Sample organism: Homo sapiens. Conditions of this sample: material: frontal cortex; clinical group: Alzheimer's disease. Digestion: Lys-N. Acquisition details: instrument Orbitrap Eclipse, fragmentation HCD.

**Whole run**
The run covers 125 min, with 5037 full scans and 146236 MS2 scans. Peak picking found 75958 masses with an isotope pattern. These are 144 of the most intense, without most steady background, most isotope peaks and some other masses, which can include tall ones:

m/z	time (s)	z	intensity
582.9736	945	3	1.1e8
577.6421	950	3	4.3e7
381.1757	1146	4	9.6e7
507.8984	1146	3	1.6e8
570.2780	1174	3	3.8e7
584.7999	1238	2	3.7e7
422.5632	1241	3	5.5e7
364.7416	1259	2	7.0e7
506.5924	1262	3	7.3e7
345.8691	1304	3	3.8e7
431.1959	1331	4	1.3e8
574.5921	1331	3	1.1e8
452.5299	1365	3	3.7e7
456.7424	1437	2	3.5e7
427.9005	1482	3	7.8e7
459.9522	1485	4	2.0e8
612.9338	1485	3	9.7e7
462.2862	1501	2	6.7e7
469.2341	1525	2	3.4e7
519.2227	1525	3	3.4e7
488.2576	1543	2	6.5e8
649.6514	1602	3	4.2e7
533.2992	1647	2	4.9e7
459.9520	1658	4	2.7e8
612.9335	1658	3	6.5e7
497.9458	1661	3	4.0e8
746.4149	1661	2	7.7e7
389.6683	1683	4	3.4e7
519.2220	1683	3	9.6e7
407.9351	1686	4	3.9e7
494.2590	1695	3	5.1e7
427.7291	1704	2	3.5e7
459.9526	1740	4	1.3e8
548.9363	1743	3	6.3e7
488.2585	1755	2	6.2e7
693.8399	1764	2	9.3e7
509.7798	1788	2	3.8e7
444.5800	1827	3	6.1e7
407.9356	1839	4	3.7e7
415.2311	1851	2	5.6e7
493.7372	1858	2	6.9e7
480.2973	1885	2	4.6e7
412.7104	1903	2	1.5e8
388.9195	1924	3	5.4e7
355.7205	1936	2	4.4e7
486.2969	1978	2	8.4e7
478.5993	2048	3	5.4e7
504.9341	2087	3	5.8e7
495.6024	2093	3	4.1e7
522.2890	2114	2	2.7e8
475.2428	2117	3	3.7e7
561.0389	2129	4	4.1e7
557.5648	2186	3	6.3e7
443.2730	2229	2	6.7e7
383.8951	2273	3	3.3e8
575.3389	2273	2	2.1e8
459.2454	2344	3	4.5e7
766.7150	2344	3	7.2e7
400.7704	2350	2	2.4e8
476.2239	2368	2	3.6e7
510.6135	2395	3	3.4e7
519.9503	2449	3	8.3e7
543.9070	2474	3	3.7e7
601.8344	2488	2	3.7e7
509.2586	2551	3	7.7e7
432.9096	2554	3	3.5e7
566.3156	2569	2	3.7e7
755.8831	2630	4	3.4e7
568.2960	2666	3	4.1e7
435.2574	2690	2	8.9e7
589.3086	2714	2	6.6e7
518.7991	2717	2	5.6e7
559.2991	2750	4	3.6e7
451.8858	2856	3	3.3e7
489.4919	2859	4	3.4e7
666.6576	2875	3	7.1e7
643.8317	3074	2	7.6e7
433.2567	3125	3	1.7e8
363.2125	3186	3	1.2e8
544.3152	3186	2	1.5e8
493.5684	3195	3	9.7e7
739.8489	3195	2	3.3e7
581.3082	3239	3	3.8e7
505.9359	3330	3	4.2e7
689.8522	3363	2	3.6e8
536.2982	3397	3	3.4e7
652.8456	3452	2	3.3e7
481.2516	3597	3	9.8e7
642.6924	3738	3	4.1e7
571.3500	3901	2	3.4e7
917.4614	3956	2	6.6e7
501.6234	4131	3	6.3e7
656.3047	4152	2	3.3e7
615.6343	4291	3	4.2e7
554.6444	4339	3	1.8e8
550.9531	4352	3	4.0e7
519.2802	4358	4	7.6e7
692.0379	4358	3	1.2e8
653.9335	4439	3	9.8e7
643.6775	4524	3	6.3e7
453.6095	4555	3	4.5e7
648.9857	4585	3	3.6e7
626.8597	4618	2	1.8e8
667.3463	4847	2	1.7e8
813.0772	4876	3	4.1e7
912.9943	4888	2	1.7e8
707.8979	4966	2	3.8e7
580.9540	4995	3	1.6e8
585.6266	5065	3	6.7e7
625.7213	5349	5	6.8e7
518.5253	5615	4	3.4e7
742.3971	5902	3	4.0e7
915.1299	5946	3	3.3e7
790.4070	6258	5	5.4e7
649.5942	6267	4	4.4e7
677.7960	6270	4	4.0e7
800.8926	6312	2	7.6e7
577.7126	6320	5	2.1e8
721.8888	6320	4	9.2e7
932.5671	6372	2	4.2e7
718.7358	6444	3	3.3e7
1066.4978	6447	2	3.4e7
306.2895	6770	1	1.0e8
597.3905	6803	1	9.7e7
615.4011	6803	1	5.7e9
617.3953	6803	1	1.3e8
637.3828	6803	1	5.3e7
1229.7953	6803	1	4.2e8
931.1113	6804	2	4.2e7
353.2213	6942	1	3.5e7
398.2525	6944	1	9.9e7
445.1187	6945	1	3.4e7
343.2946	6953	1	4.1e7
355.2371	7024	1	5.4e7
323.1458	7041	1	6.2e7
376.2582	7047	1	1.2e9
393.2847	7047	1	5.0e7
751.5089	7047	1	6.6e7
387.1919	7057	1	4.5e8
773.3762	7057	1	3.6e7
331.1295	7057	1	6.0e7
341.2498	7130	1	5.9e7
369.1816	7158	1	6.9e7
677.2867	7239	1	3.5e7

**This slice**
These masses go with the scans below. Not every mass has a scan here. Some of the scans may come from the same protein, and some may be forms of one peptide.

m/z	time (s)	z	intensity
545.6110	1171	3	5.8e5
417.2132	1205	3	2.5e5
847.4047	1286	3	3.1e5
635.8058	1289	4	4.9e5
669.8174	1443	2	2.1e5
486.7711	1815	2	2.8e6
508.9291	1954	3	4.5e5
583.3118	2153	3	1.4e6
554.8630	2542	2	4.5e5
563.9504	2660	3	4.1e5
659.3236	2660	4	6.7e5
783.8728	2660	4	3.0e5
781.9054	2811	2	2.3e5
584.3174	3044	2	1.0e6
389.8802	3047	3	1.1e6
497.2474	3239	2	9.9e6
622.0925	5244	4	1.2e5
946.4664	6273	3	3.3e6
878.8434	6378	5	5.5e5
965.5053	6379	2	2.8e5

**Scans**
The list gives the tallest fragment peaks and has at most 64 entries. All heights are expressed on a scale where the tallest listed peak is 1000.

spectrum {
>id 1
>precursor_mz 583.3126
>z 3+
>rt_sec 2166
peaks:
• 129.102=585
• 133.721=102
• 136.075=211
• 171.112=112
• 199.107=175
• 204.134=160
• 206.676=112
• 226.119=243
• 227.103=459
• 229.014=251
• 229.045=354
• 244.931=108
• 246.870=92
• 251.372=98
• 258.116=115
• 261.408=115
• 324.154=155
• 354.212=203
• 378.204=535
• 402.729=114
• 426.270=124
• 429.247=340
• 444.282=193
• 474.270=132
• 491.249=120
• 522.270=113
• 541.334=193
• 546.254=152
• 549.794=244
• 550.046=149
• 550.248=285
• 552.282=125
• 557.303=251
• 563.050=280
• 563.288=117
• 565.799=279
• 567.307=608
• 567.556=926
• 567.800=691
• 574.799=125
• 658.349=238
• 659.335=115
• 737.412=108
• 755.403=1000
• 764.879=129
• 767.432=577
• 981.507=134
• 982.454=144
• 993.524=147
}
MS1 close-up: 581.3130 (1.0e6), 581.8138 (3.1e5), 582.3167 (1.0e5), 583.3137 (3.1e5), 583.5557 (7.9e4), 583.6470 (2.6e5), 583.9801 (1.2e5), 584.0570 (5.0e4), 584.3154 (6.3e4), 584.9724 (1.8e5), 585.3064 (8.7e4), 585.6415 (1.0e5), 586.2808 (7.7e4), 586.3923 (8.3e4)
Candidate peptides:
1) KTITPPEPEPTGAPQKG | almost certain
Protein: Breast carcinoma-amplified sequence 1 (BCAS1, O75363)
Peak labels: 755.403 is y8+, 767.432 is b7+, 378.204 is y8++, 429.247 is y4+, 550.248 is internal PPEPE, 557.303 is y6+, 226.119 is internal GAP, 658.349 is y7+, 354.212 is internal PQK, 444.282 is b4+, 541.334 is b5+, 204.134 is y2+, 324.154 is internal PPE, 993.524 is b9+, 981.507 is y10+, 426.270 is b4-H2O+, 491.249 is y10++

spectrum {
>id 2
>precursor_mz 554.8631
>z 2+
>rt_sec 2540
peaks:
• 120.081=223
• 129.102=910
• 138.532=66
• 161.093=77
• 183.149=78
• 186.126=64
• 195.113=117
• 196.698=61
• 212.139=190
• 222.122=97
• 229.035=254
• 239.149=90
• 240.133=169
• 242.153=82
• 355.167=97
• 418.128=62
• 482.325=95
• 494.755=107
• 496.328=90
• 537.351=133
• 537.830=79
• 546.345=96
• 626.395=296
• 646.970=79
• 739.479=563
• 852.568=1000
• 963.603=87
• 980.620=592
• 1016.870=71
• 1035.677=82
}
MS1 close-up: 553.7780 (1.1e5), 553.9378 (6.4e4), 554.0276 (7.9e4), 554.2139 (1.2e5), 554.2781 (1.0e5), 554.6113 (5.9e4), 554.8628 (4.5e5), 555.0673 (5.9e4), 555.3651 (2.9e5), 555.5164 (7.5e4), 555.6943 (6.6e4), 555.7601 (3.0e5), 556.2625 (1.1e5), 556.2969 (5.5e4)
Candidate peptides:
1) KQIIGRPVVV | almost certain
Protein: U6 snRNA-associated Sm-like protein LSm6 (LSM6, P62312)
Peak labels: 852.568 is y8+, 980.620 is y9+, 739.479 is y7+, 626.395 is y6+, 240.133 is b2-NH3+, 546.345 is parent-NH3++, 239.149 is b2-H2O+, 963.603 is y9-NH3+

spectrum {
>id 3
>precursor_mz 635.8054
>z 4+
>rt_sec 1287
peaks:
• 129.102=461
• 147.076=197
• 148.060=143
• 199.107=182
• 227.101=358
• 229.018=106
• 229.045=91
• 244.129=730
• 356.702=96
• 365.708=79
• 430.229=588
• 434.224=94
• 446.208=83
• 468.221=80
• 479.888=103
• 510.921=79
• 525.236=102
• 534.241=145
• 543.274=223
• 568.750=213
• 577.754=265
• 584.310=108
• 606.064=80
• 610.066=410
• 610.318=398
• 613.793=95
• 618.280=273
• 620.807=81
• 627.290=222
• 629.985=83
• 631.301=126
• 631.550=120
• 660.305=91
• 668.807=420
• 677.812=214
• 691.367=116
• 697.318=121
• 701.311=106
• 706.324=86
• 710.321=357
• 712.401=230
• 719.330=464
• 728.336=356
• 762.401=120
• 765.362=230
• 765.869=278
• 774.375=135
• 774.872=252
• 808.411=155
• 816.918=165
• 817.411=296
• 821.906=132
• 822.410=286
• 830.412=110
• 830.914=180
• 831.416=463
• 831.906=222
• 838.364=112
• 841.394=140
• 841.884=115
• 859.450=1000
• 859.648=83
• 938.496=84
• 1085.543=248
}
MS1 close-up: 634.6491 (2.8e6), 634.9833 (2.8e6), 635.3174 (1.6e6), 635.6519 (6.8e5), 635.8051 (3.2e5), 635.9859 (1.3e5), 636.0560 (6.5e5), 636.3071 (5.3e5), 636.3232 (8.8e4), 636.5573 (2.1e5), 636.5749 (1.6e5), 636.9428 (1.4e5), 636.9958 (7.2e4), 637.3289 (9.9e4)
Candidate peptides:
1) KGC(+57.02)NPSGHTQSVTTPEPAKEGTKE | almost certain
Protein: Breast carcinoma-amplified sequence 1 (BCAS1, O75363)
Peak labels: 859.450 is y8+, 430.229 is y8++, 719.330 is b14-H2O++, 668.807 is b13-H2O++, 227.101 is internal PE, 728.336 is b14++, 618.280 is b12-H2O++, 577.754 is b11++, 1085.543 is y10+, 543.274 is y10++, 627.290 is b12++, 677.812 is b13++, 568.750 is b11-H2O++, 199.107 is internal TP, 534.241 is b10++, 148.060 is y1+, 841.394 is b16++, 631.301 is parent-H2O++++, 631.550 is parent-NH3++++, 762.401 is y7+, 691.367 is y6+, 838.364 is b8+, 701.311 is b7+, 525.236 is b10-H2O++, 434.224 is y4+

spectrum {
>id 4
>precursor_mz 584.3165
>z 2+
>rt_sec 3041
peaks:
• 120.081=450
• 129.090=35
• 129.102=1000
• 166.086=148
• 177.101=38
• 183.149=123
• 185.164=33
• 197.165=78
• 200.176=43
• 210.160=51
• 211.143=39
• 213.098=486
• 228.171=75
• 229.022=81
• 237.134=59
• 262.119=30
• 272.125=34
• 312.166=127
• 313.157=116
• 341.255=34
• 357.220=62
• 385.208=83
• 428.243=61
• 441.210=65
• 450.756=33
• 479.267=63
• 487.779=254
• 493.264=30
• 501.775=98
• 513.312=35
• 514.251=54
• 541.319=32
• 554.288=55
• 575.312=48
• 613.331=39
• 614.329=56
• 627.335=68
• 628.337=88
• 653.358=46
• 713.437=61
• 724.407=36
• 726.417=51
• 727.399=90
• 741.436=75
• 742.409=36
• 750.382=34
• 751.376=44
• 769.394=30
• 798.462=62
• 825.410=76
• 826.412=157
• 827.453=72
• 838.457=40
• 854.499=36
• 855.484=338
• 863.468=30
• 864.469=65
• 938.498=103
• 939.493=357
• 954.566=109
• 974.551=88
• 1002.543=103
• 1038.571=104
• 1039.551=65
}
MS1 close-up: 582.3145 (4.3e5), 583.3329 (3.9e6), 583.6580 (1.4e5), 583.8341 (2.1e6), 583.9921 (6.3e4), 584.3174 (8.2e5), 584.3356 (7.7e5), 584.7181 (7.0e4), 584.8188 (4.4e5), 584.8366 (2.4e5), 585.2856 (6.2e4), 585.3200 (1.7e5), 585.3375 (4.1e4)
Candidate peptides:
1) KRQQSLGGFF | almost certain
Protein: Breast carcinoma-amplified sequence 1 (BCAS1, O75363)
Peak labels: 120.081 is immonium F, 855.484 is b8+, 166.086 is y1+, 313.157 is y2+, 1002.543 is b9+, 501.775 is b9++, 974.551 is a9+, 741.436 is b6+, 1039.551 is y9+, 798.462 is b7+, 428.243 is b8++, 713.437 is a6+, 575.312 is parent-H2O++, 838.457 is b8-NH3+, 724.407 is b6-NH3+, 541.319 is b4+, 493.264 is b9-NH3++, 262.119 is internal GGF
Probable second peptide in the scan: KVLGDVIEVHG (2+, m/z 583.33): 213.098 is y2+, 228.171 is b2+, 312.166 is y3+, 341.255 is b3+, 441.210 is y4+, 653.358 is y6+, 825.410 is y8+, 854.499 is b8+, 938.498 is y9+

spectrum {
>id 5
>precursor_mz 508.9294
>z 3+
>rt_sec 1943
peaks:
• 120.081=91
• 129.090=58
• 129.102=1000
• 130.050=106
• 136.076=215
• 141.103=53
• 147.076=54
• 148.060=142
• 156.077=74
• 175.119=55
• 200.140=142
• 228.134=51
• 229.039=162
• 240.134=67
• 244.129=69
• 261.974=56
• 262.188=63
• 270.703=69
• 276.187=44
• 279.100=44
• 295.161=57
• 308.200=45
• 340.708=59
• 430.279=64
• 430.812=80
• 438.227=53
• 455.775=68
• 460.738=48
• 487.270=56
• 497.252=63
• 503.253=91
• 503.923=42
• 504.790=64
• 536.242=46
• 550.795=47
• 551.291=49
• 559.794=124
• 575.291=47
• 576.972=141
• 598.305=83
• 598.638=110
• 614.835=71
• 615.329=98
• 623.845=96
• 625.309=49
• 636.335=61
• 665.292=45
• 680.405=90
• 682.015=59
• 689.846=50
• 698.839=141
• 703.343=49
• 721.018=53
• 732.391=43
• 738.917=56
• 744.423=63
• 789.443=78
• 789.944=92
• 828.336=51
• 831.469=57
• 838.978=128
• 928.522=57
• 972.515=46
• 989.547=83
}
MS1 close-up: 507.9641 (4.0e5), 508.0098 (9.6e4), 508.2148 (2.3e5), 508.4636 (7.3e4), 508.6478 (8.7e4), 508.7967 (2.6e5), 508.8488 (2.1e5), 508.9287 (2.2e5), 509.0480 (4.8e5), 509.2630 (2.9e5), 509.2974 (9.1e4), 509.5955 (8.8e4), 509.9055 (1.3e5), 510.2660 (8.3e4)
Candidate peptides:
1) KARIVEYEKEME | almost certain
Protein: ATP synthase peripheral stalk subunit d, mitochondrial (ATP5PD, O75947)
Peak labels: 136.076 is immonium Y, 148.060 is y1+, 200.140 is b2+, 698.839 is y11++, 130.050 is y1-H2O+, 615.329 is b10-NH3++, 623.845 is b10++, 503.253 is parent-NH3+++, 680.405 is b6-NH3+, 989.547 is b8+, 614.835 is b10-H2O++, 340.708 is b6-NH3++, 828.336 is y6+, 689.846 is y11-H2O++, 536.242 is y4+, 972.515 is b8-NH3+, 665.292 is y5+, 279.100 is y2+, 276.187 is b5-NH3++

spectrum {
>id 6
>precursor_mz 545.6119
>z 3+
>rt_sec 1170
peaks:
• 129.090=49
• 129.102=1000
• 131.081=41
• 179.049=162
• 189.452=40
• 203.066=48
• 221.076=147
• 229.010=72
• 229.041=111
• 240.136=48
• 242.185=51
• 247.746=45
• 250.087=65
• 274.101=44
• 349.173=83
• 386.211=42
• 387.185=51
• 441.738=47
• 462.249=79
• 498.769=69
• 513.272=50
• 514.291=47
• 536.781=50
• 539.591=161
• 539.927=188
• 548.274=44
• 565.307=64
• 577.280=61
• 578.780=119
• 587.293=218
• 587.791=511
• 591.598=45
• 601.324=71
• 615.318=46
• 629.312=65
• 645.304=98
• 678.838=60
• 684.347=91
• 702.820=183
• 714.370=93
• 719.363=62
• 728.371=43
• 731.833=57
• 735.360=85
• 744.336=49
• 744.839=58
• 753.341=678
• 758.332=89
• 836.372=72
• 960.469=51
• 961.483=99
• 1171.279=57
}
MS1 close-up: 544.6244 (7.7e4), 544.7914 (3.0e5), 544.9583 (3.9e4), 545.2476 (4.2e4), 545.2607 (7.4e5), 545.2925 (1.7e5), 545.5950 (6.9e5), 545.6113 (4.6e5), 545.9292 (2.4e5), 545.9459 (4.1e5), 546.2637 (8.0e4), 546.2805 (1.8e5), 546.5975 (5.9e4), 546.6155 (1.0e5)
Candidate peptides:
1) KGAEKSPTTSADLKSD | almost certain
Protein: a variant or close relative of Breast carcinoma-amplified sequence 1 (BCAS1, O75363)
Peak labels: 587.293 is b12++, 539.927 is parent-NH3+++, 221.076 is y2+, 578.780 is b12-NH3++, 735.360 is y7+, 349.173 is y3+, 462.249 is y4+, 601.324 is b6+, 577.280 is y5+, 387.185 is internal SPTT, 203.066 is y2-H2O+, 240.136 is b3-NH3+, 514.291 is b5+, 441.738 is b9-H2O++, 274.101 is internal SAD, 386.211 is b4+

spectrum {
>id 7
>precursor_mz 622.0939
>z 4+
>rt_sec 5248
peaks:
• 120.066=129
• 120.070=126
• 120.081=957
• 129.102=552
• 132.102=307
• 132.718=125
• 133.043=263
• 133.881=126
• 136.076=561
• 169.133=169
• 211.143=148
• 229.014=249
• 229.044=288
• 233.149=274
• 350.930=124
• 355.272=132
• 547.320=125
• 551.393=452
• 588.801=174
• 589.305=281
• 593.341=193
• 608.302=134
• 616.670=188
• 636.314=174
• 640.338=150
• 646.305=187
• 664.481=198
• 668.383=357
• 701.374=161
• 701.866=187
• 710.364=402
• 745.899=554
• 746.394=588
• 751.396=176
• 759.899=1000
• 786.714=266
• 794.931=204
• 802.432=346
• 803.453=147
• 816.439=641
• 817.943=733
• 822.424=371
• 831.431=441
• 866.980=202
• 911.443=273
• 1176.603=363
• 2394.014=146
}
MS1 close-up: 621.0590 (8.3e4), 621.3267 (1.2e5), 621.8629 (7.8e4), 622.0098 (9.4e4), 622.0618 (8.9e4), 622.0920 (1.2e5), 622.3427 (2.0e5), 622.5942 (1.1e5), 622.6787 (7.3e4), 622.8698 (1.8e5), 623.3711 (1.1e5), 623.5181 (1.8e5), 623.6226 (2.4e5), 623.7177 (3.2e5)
Candidate peptides:
1) KILPVLC(+57.02)GLTVDPEKSVRDQAF | highly likely
Protein: N-terminal kinase-like protein (SCYL1, Q96KG9)
Peak labels: 120.081 is immonium F, 551.393 is b5+, 831.431 is y15++, 822.424 is y7+, 1176.603 is y10+, 911.443 is y16++, 133.043 is immonium C(cam), 866.980 is b16-H2O++, 664.481 is b6+, 646.305 is y11++, 588.801 is y10++, 636.314 is y5+, 169.133 is b3-H2O++, 355.272 is b3+

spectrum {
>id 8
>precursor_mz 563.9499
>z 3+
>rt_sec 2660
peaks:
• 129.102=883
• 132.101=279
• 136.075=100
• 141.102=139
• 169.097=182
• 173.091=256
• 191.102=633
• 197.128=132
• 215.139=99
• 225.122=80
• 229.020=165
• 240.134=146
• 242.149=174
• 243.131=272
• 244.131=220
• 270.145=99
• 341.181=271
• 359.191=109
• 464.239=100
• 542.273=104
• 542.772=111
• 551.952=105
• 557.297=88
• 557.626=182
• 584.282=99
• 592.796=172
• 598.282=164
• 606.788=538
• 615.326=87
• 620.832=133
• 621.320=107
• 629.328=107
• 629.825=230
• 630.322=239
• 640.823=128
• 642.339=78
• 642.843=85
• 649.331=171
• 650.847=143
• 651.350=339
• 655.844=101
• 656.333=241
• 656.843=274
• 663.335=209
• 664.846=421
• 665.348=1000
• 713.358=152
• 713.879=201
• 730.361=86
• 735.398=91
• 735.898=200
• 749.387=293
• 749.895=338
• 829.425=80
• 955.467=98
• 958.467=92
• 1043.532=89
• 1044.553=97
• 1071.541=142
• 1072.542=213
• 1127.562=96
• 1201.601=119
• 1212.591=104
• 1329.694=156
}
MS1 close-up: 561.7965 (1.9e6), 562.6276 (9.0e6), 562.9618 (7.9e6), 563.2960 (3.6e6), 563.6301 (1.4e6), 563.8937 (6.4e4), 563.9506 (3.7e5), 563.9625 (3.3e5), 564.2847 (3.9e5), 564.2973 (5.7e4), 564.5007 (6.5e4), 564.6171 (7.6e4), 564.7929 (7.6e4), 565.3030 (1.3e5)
Candidate peptides: unidentified

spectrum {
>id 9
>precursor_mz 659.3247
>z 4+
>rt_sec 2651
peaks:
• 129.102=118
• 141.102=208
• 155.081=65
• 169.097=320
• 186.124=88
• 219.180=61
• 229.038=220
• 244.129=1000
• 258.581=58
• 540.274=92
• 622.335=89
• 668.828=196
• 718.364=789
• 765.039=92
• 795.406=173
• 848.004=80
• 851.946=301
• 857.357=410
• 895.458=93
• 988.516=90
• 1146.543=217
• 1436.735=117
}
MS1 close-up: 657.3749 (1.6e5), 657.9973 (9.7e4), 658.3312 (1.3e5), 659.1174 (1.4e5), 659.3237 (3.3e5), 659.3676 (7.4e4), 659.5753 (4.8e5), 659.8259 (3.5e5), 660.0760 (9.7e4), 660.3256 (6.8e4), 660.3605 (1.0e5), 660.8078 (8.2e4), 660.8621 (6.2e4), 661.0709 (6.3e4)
Candidate peptides:
1) KRAEHQDKVDEVPGLSGQSDDVPAG | highly likely
Protein: Breast carcinoma-amplified sequence 1 (BCAS1, O75363)
Peak labels: 244.129 is y3+, 718.364 is b12++, 169.097 is internal PA, 851.946 is b15++, 1146.543 is b21++, 141.102 is internal PA-CO, 668.828 is b11++, 795.406 is b14++, 895.458 is b16++, 540.274 is internal PGLSGQ, 622.335 is b5+, 155.081 is internal PG

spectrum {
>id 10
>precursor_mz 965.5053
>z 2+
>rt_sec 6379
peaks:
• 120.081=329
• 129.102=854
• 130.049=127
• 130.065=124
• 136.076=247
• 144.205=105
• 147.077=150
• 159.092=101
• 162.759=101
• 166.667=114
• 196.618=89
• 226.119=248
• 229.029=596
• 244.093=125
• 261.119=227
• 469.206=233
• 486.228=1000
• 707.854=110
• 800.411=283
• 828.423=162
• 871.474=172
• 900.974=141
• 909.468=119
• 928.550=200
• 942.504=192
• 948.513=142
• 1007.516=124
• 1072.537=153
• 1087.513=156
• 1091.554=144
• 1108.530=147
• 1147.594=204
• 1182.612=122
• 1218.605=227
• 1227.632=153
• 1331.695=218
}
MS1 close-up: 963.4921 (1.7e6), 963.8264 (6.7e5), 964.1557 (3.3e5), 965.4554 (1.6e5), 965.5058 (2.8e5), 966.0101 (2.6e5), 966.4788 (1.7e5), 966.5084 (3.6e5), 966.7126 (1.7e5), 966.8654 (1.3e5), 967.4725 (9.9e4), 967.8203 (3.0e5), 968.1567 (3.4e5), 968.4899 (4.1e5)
Candidate peptides:
1) KTID(+57.02)WVAFAEIIPQNQ | less likely
2) (+57.02)-KTIDWVAFAEIIPQNQ | less likely
These differ only in where the modification sits.
Protein: ATP synthase peripheral stalk subunit d, mitochondrial (ATP5PD, O75947), if the peptide is right
Peak labels, taking the likeliest candidate: 486.228 is y4+, 120.081 is immonium F, 469.206 is y4-NH3+, 261.119 is y2+, 1218.605 is b10+, 1331.695 is b11+, 871.474 is b7+, 1072.537 is b9-NH3+, 147.077 is y1+, 130.049 is y1-NH3+, 244.093 is y2-NH3+, 159.092 is immonium W

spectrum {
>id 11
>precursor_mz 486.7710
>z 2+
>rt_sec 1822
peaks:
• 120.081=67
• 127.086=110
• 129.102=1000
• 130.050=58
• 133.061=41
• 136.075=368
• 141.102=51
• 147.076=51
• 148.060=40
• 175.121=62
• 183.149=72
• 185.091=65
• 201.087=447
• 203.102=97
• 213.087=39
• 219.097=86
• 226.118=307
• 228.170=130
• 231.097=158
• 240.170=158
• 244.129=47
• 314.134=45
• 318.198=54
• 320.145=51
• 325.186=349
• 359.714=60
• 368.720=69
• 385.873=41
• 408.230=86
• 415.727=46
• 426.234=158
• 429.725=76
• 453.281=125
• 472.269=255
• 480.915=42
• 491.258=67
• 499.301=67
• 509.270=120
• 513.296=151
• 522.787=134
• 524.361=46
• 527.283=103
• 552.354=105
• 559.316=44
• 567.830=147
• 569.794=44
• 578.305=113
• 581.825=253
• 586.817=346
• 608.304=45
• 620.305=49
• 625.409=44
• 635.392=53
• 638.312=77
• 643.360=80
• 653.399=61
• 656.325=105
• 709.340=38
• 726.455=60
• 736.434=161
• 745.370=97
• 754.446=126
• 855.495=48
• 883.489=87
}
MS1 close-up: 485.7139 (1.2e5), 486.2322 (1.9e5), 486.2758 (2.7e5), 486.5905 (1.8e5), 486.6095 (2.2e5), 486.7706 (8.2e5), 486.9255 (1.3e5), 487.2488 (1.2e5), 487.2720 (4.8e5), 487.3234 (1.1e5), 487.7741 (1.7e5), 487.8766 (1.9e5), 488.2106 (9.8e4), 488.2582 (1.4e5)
Candidate peptides:
1) KVPQVTTEA | almost certain
Protein: Cell cycle exit and neuronal differentiation protein 1 (CEND1, Q8N111)
Peak labels: 201.087 is y2-H2O+, 325.186 is internal VPQ, 736.434 is b7-H2O+, 426.234 is internal PQVT, 228.170 is b2+, 754.446 is b7+, 453.281 is b4+, 656.325 is internal PQVTTE, 552.354 is b5+, 527.283 is internal PQVTT, 745.370 is y7+, 883.489 is b8+, 219.097 is y2+, 368.720 is b7-H2O++, 653.399 is b6+, 726.455 is a7+, 318.198 is b6-H2O++, 635.392 is b6-H2O+, 320.145 is y3+, 855.495 is a8+

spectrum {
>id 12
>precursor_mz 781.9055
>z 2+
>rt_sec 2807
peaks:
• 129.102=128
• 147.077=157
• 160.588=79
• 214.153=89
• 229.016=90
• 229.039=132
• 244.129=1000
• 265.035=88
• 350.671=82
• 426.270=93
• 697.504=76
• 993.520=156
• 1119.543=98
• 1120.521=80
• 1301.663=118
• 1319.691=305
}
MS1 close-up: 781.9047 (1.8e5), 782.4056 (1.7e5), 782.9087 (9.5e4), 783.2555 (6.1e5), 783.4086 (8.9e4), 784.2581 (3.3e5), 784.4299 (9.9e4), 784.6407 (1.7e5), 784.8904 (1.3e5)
Candidate peptides:
1) KTITPPEPEPTGAPQ | highly likely
Protein: Breast carcinoma-amplified sequence 1 (BCAS1, O75363)
Peak labels: 244.129 is y2+, 1319.691 is b13+, 147.077 is y1+, 993.520 is b9+, 1301.663 is b13-H2O+, 1119.543 is y11+, 426.270 is b4-H2O+

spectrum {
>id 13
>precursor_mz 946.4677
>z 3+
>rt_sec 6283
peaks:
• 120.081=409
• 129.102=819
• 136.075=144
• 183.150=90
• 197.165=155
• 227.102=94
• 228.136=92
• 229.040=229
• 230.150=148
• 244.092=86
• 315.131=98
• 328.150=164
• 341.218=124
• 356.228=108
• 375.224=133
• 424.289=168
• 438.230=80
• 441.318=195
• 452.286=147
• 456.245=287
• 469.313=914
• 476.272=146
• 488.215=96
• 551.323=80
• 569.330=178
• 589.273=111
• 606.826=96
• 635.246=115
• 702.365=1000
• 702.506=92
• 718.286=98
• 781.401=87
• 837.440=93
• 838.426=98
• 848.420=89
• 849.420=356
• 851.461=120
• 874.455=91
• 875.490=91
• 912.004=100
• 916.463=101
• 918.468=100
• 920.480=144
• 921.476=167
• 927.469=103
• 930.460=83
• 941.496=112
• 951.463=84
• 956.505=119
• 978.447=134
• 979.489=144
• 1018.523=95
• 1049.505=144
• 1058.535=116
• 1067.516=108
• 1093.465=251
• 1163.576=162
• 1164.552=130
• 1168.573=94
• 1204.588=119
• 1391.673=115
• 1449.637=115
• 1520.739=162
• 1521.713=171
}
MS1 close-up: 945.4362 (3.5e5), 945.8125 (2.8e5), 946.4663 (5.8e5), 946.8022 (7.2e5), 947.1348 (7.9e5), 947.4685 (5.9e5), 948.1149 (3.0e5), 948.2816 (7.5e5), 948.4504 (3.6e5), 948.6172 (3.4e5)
Candidate peptides:
1) KNLIPFDQM(+15.99)TIEDLNEAFPETKLD | almost certain
Protein: ATP synthase peripheral stalk subunit d, mitochondrial (ATP5PD, O75947)
Peak labels: 702.365 is y6+, 469.313 is b4+, 120.081 is immonium F, 849.420 is y7+, 456.245 is internal PETK, 441.318 is a4+, 569.330 is internal PETKL, 921.476 is y8+ isotope, 328.150 is internal PET, 1163.576 is y10+, 1520.739 is y13+, 452.286 is b4-NH3+, 476.272 is y4+, 920.480 is y8+, 1049.505 is y9+, 375.224 is y3+, 341.218 is internal NLI, 956.505 is b8+, 1204.588 is b10+, 635.246 is internal PFDQM(+15.99), 1391.673 is y12+, 356.228 is b3+, 315.131 is internal NEA, 488.215 is internal PFDQ

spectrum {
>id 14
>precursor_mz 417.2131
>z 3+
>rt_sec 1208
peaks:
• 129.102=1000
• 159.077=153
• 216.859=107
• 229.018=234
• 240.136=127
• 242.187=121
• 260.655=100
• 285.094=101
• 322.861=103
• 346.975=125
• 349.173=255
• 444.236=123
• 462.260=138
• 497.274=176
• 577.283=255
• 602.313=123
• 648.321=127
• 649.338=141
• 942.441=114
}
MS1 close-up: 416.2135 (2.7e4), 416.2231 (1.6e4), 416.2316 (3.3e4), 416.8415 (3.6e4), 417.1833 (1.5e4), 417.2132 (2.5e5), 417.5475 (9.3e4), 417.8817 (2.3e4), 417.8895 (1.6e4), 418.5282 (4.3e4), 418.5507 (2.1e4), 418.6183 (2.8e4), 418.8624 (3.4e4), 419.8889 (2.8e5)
Relative to scan 6, this peptide measures about 385.20 Da lighter. Shared peaks include that scan's y3+, y4+ and y5+.
Candidate peptides:
1) KSPTTSADLKSD | highly likely
Protein: Breast carcinoma-amplified sequence 1 (BCAS1, O75363)
Peak labels: 349.173 is y3+, 577.283 is y5+, 497.274 is b5-H2O+, 462.260 is y4+, 648.321 is y6+, 602.313 is b6+

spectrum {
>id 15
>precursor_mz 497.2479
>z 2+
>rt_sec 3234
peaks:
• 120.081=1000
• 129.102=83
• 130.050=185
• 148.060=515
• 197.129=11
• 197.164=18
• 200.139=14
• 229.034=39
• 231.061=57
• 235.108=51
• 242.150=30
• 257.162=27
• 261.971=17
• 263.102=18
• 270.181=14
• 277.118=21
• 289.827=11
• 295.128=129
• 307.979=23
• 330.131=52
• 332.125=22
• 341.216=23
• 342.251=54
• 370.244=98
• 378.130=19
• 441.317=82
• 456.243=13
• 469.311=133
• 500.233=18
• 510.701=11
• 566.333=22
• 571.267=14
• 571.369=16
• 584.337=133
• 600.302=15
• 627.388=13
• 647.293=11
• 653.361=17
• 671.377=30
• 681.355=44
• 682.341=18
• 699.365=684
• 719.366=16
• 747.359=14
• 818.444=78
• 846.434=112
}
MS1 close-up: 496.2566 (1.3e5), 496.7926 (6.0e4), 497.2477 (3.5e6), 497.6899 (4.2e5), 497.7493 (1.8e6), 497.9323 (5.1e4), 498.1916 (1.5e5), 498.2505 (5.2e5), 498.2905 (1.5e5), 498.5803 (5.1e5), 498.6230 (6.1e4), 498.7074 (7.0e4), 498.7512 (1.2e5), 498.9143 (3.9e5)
Candidate peptides:
1) KAGLVDDFE | almost certain
Protein: ATP synthase peripheral stalk subunit d, mitochondrial (ATP5PD, O75947)
Peak labels: 120.081 is immonium F, 699.365 is b7+, 148.060 is y1+, 130.050 is y1-H2O+, 469.311 is b5+, 584.337 is b6+, 295.128 is y2+, 846.434 is b8+, 370.244 is b4+, 441.317 is a5+, 818.444 is a8+, 231.061 is internal DD, 342.251 is a4+, 330.131 is internal VDD, 235.108 is internal DF-CO, 681.355 is b7-H2O+, 242.150 is internal AGL, 257.162 is b3+, 341.216 is internal AGLV, 566.333 is b6-H2O+, 277.118 is y2-H2O+, 378.130 is internal DDF, 682.341 is b7-NH3+, 263.102 is internal DF, 270.181 is internal GLV, 200.139 is b2+

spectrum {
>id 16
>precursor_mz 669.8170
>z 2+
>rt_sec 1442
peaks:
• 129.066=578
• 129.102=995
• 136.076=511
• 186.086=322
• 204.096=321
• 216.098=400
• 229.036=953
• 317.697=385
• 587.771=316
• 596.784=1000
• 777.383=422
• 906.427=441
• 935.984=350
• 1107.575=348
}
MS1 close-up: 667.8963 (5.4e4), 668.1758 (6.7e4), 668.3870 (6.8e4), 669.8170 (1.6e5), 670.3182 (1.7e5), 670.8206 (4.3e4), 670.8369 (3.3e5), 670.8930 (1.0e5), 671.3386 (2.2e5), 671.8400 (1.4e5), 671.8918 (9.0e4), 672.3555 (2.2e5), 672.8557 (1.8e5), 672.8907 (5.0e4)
Candidate peptides:
1) KANFTSQETQGAG | highly likely
Protein: Breast carcinoma-amplified sequence 1 (BCAS1, O75363)
Peak labels: 596.784 is b11++, 129.066 is y2-H2O+, 906.427 is b8+, 777.383 is b7+, 186.086 is y3-H2O+, 204.096 is y3+, 587.771 is b11-H2O++

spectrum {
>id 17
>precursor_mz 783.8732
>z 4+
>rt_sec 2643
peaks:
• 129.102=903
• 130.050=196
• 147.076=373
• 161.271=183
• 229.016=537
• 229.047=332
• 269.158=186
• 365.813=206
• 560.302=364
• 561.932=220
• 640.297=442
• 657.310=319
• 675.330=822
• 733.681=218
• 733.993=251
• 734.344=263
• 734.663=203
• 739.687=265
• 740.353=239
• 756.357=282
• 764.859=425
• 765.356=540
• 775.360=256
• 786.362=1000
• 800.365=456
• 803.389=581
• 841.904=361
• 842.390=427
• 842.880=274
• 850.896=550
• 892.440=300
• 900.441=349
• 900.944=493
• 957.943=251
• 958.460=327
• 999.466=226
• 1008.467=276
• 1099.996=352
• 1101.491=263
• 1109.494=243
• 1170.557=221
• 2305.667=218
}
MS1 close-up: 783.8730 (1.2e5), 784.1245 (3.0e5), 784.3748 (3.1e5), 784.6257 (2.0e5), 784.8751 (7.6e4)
Candidate peptides:
1) KQEAKEPAQC(+57.02)TEQATVDTNSLQN(+0.98)GDKLQ | highly likely
Protein: Breast carcinoma-amplified sequence 1 (BCAS1, O75363)
Peak labels: 786.362 is y7-NH3+, 675.330 is y6+, 803.389 is y7+, 850.896 is b15++, 765.356 is b13++ isotope, 900.944 is b16++ isotope, 800.365 is b14++, 842.390 is b15-NH3++, 764.859 is b13++, 147.076 is y1+, 560.302 is y5+, 841.904 is b15-H2O++, 1099.996 is b20-H2O++, 900.441 is b16++, 958.460 is b26+++, 657.310 is y6-H2O+, 756.357 is b13-NH3++, 1008.467 is b18++, 739.687 is b20+++, 957.943 is b17++, 999.466 is b18-H2O++, 1170.557 is b10+, 130.050 is y1-NH3+

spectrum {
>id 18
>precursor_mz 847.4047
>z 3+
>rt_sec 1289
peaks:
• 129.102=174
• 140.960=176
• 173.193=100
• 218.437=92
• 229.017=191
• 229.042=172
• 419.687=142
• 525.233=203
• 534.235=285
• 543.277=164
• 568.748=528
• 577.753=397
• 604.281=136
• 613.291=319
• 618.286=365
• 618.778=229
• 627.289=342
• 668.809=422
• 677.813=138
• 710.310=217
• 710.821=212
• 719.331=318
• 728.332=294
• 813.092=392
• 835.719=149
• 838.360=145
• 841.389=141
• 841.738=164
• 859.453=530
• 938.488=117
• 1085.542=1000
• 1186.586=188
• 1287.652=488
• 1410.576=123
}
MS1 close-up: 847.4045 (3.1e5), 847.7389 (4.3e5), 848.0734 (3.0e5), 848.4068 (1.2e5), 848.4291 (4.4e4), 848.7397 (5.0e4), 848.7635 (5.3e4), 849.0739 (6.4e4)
Same neutral mass as scan 3, at another charge and at about the same time. Recurring here: scan 3's b11++, b12++, b13++, b14++, b16++, y8+, y10+ and y10++.
Candidate peptides:
1) KGC(+57.02)NPSGHTQSVTTPEPAKEGTKE | highly likely
Protein: Breast carcinoma-amplified sequence 1 (BCAS1, O75363)
Peak labels: 1085.542 is y10+, 859.453 is y8+, 568.748 is b11-H2O++, 1287.652 is y12+, 668.809 is b13-H2O++, 577.753 is b11++, 618.286 is b12-H2O++, 627.289 is b12++, 719.331 is b14-H2O++, 728.332 is b14++, 534.235 is b10++, 618.778 is b12-NH3++, 525.233 is b10-H2O++, 1186.586 is y11+, 841.738 is parent-NH3+++, 543.277 is y10++, 838.360 is b8+, 419.687 is b8++, 841.389 is b16++, 677.813 is b13++

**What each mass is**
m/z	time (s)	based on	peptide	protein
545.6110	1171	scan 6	KGAEKSPTTSADLKSD	a variant or close relative of BCAS1
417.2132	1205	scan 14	KSPTTSADLKSD	BCAS1
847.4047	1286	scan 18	KGC(+57.02)NPSGHTQSVTTPEPAKEGTKE	BCAS1
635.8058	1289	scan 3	KGC(+57.02)NPSGHTQSVTTPEPAKEGTKE	BCAS1
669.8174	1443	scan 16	KANFTSQETQGAG	BCAS1
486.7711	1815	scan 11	KVPQVTTEA	CEND1
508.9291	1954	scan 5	KARIVEYEKEME	ATP5PD
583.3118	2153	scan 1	KTITPPEPEPTGAPQKG	BCAS1
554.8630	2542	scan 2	KQIIGRPVVV	LSM6
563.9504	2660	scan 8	no label	-
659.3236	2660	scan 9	KRAEHQDKVDEVPGLSGQSDDVPAG	BCAS1
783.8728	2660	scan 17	KQEAKEPAQC(+57.02)TEQATVDTNSLQN(+0.98)GDKLQ	BCAS1
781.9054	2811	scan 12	KTITPPEPEPTGAPQ	BCAS1
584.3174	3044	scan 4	KRQQSLGGFF	BCAS1
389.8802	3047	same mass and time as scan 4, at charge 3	KRQQSLGGFF	BCAS1
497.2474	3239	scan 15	KAGLVDDFE	ATP5PD
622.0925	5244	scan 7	KILPVLC(+57.02)GLTVDPEKSVRDQAF	SCYL1
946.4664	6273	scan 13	KNLIPFDQM(+15.99)TIEDLNEAFPETKLD	ATP5PD
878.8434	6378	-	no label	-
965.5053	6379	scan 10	KTID(+57.02)WVAFAEIIPQNQ (only a guess)	ATP5PD, if the peptide is right

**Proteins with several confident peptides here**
- Scans 1, 3, 4, 6, 9, 12, 14, 16, 17 and 18: 9 peptides of Breast carcinoma-amplified sequence 1 (BCAS1, O75363) or of its close relatives.
- Scans 5, 13 and 15: 3 peptides of ATP synthase peripheral stalk subunit d, mitochondrial (ATP5PD, O75947). These scans cover residues 63-71, 109-120 and 123-146 of its 161 residues. Scan 10 may belong here too.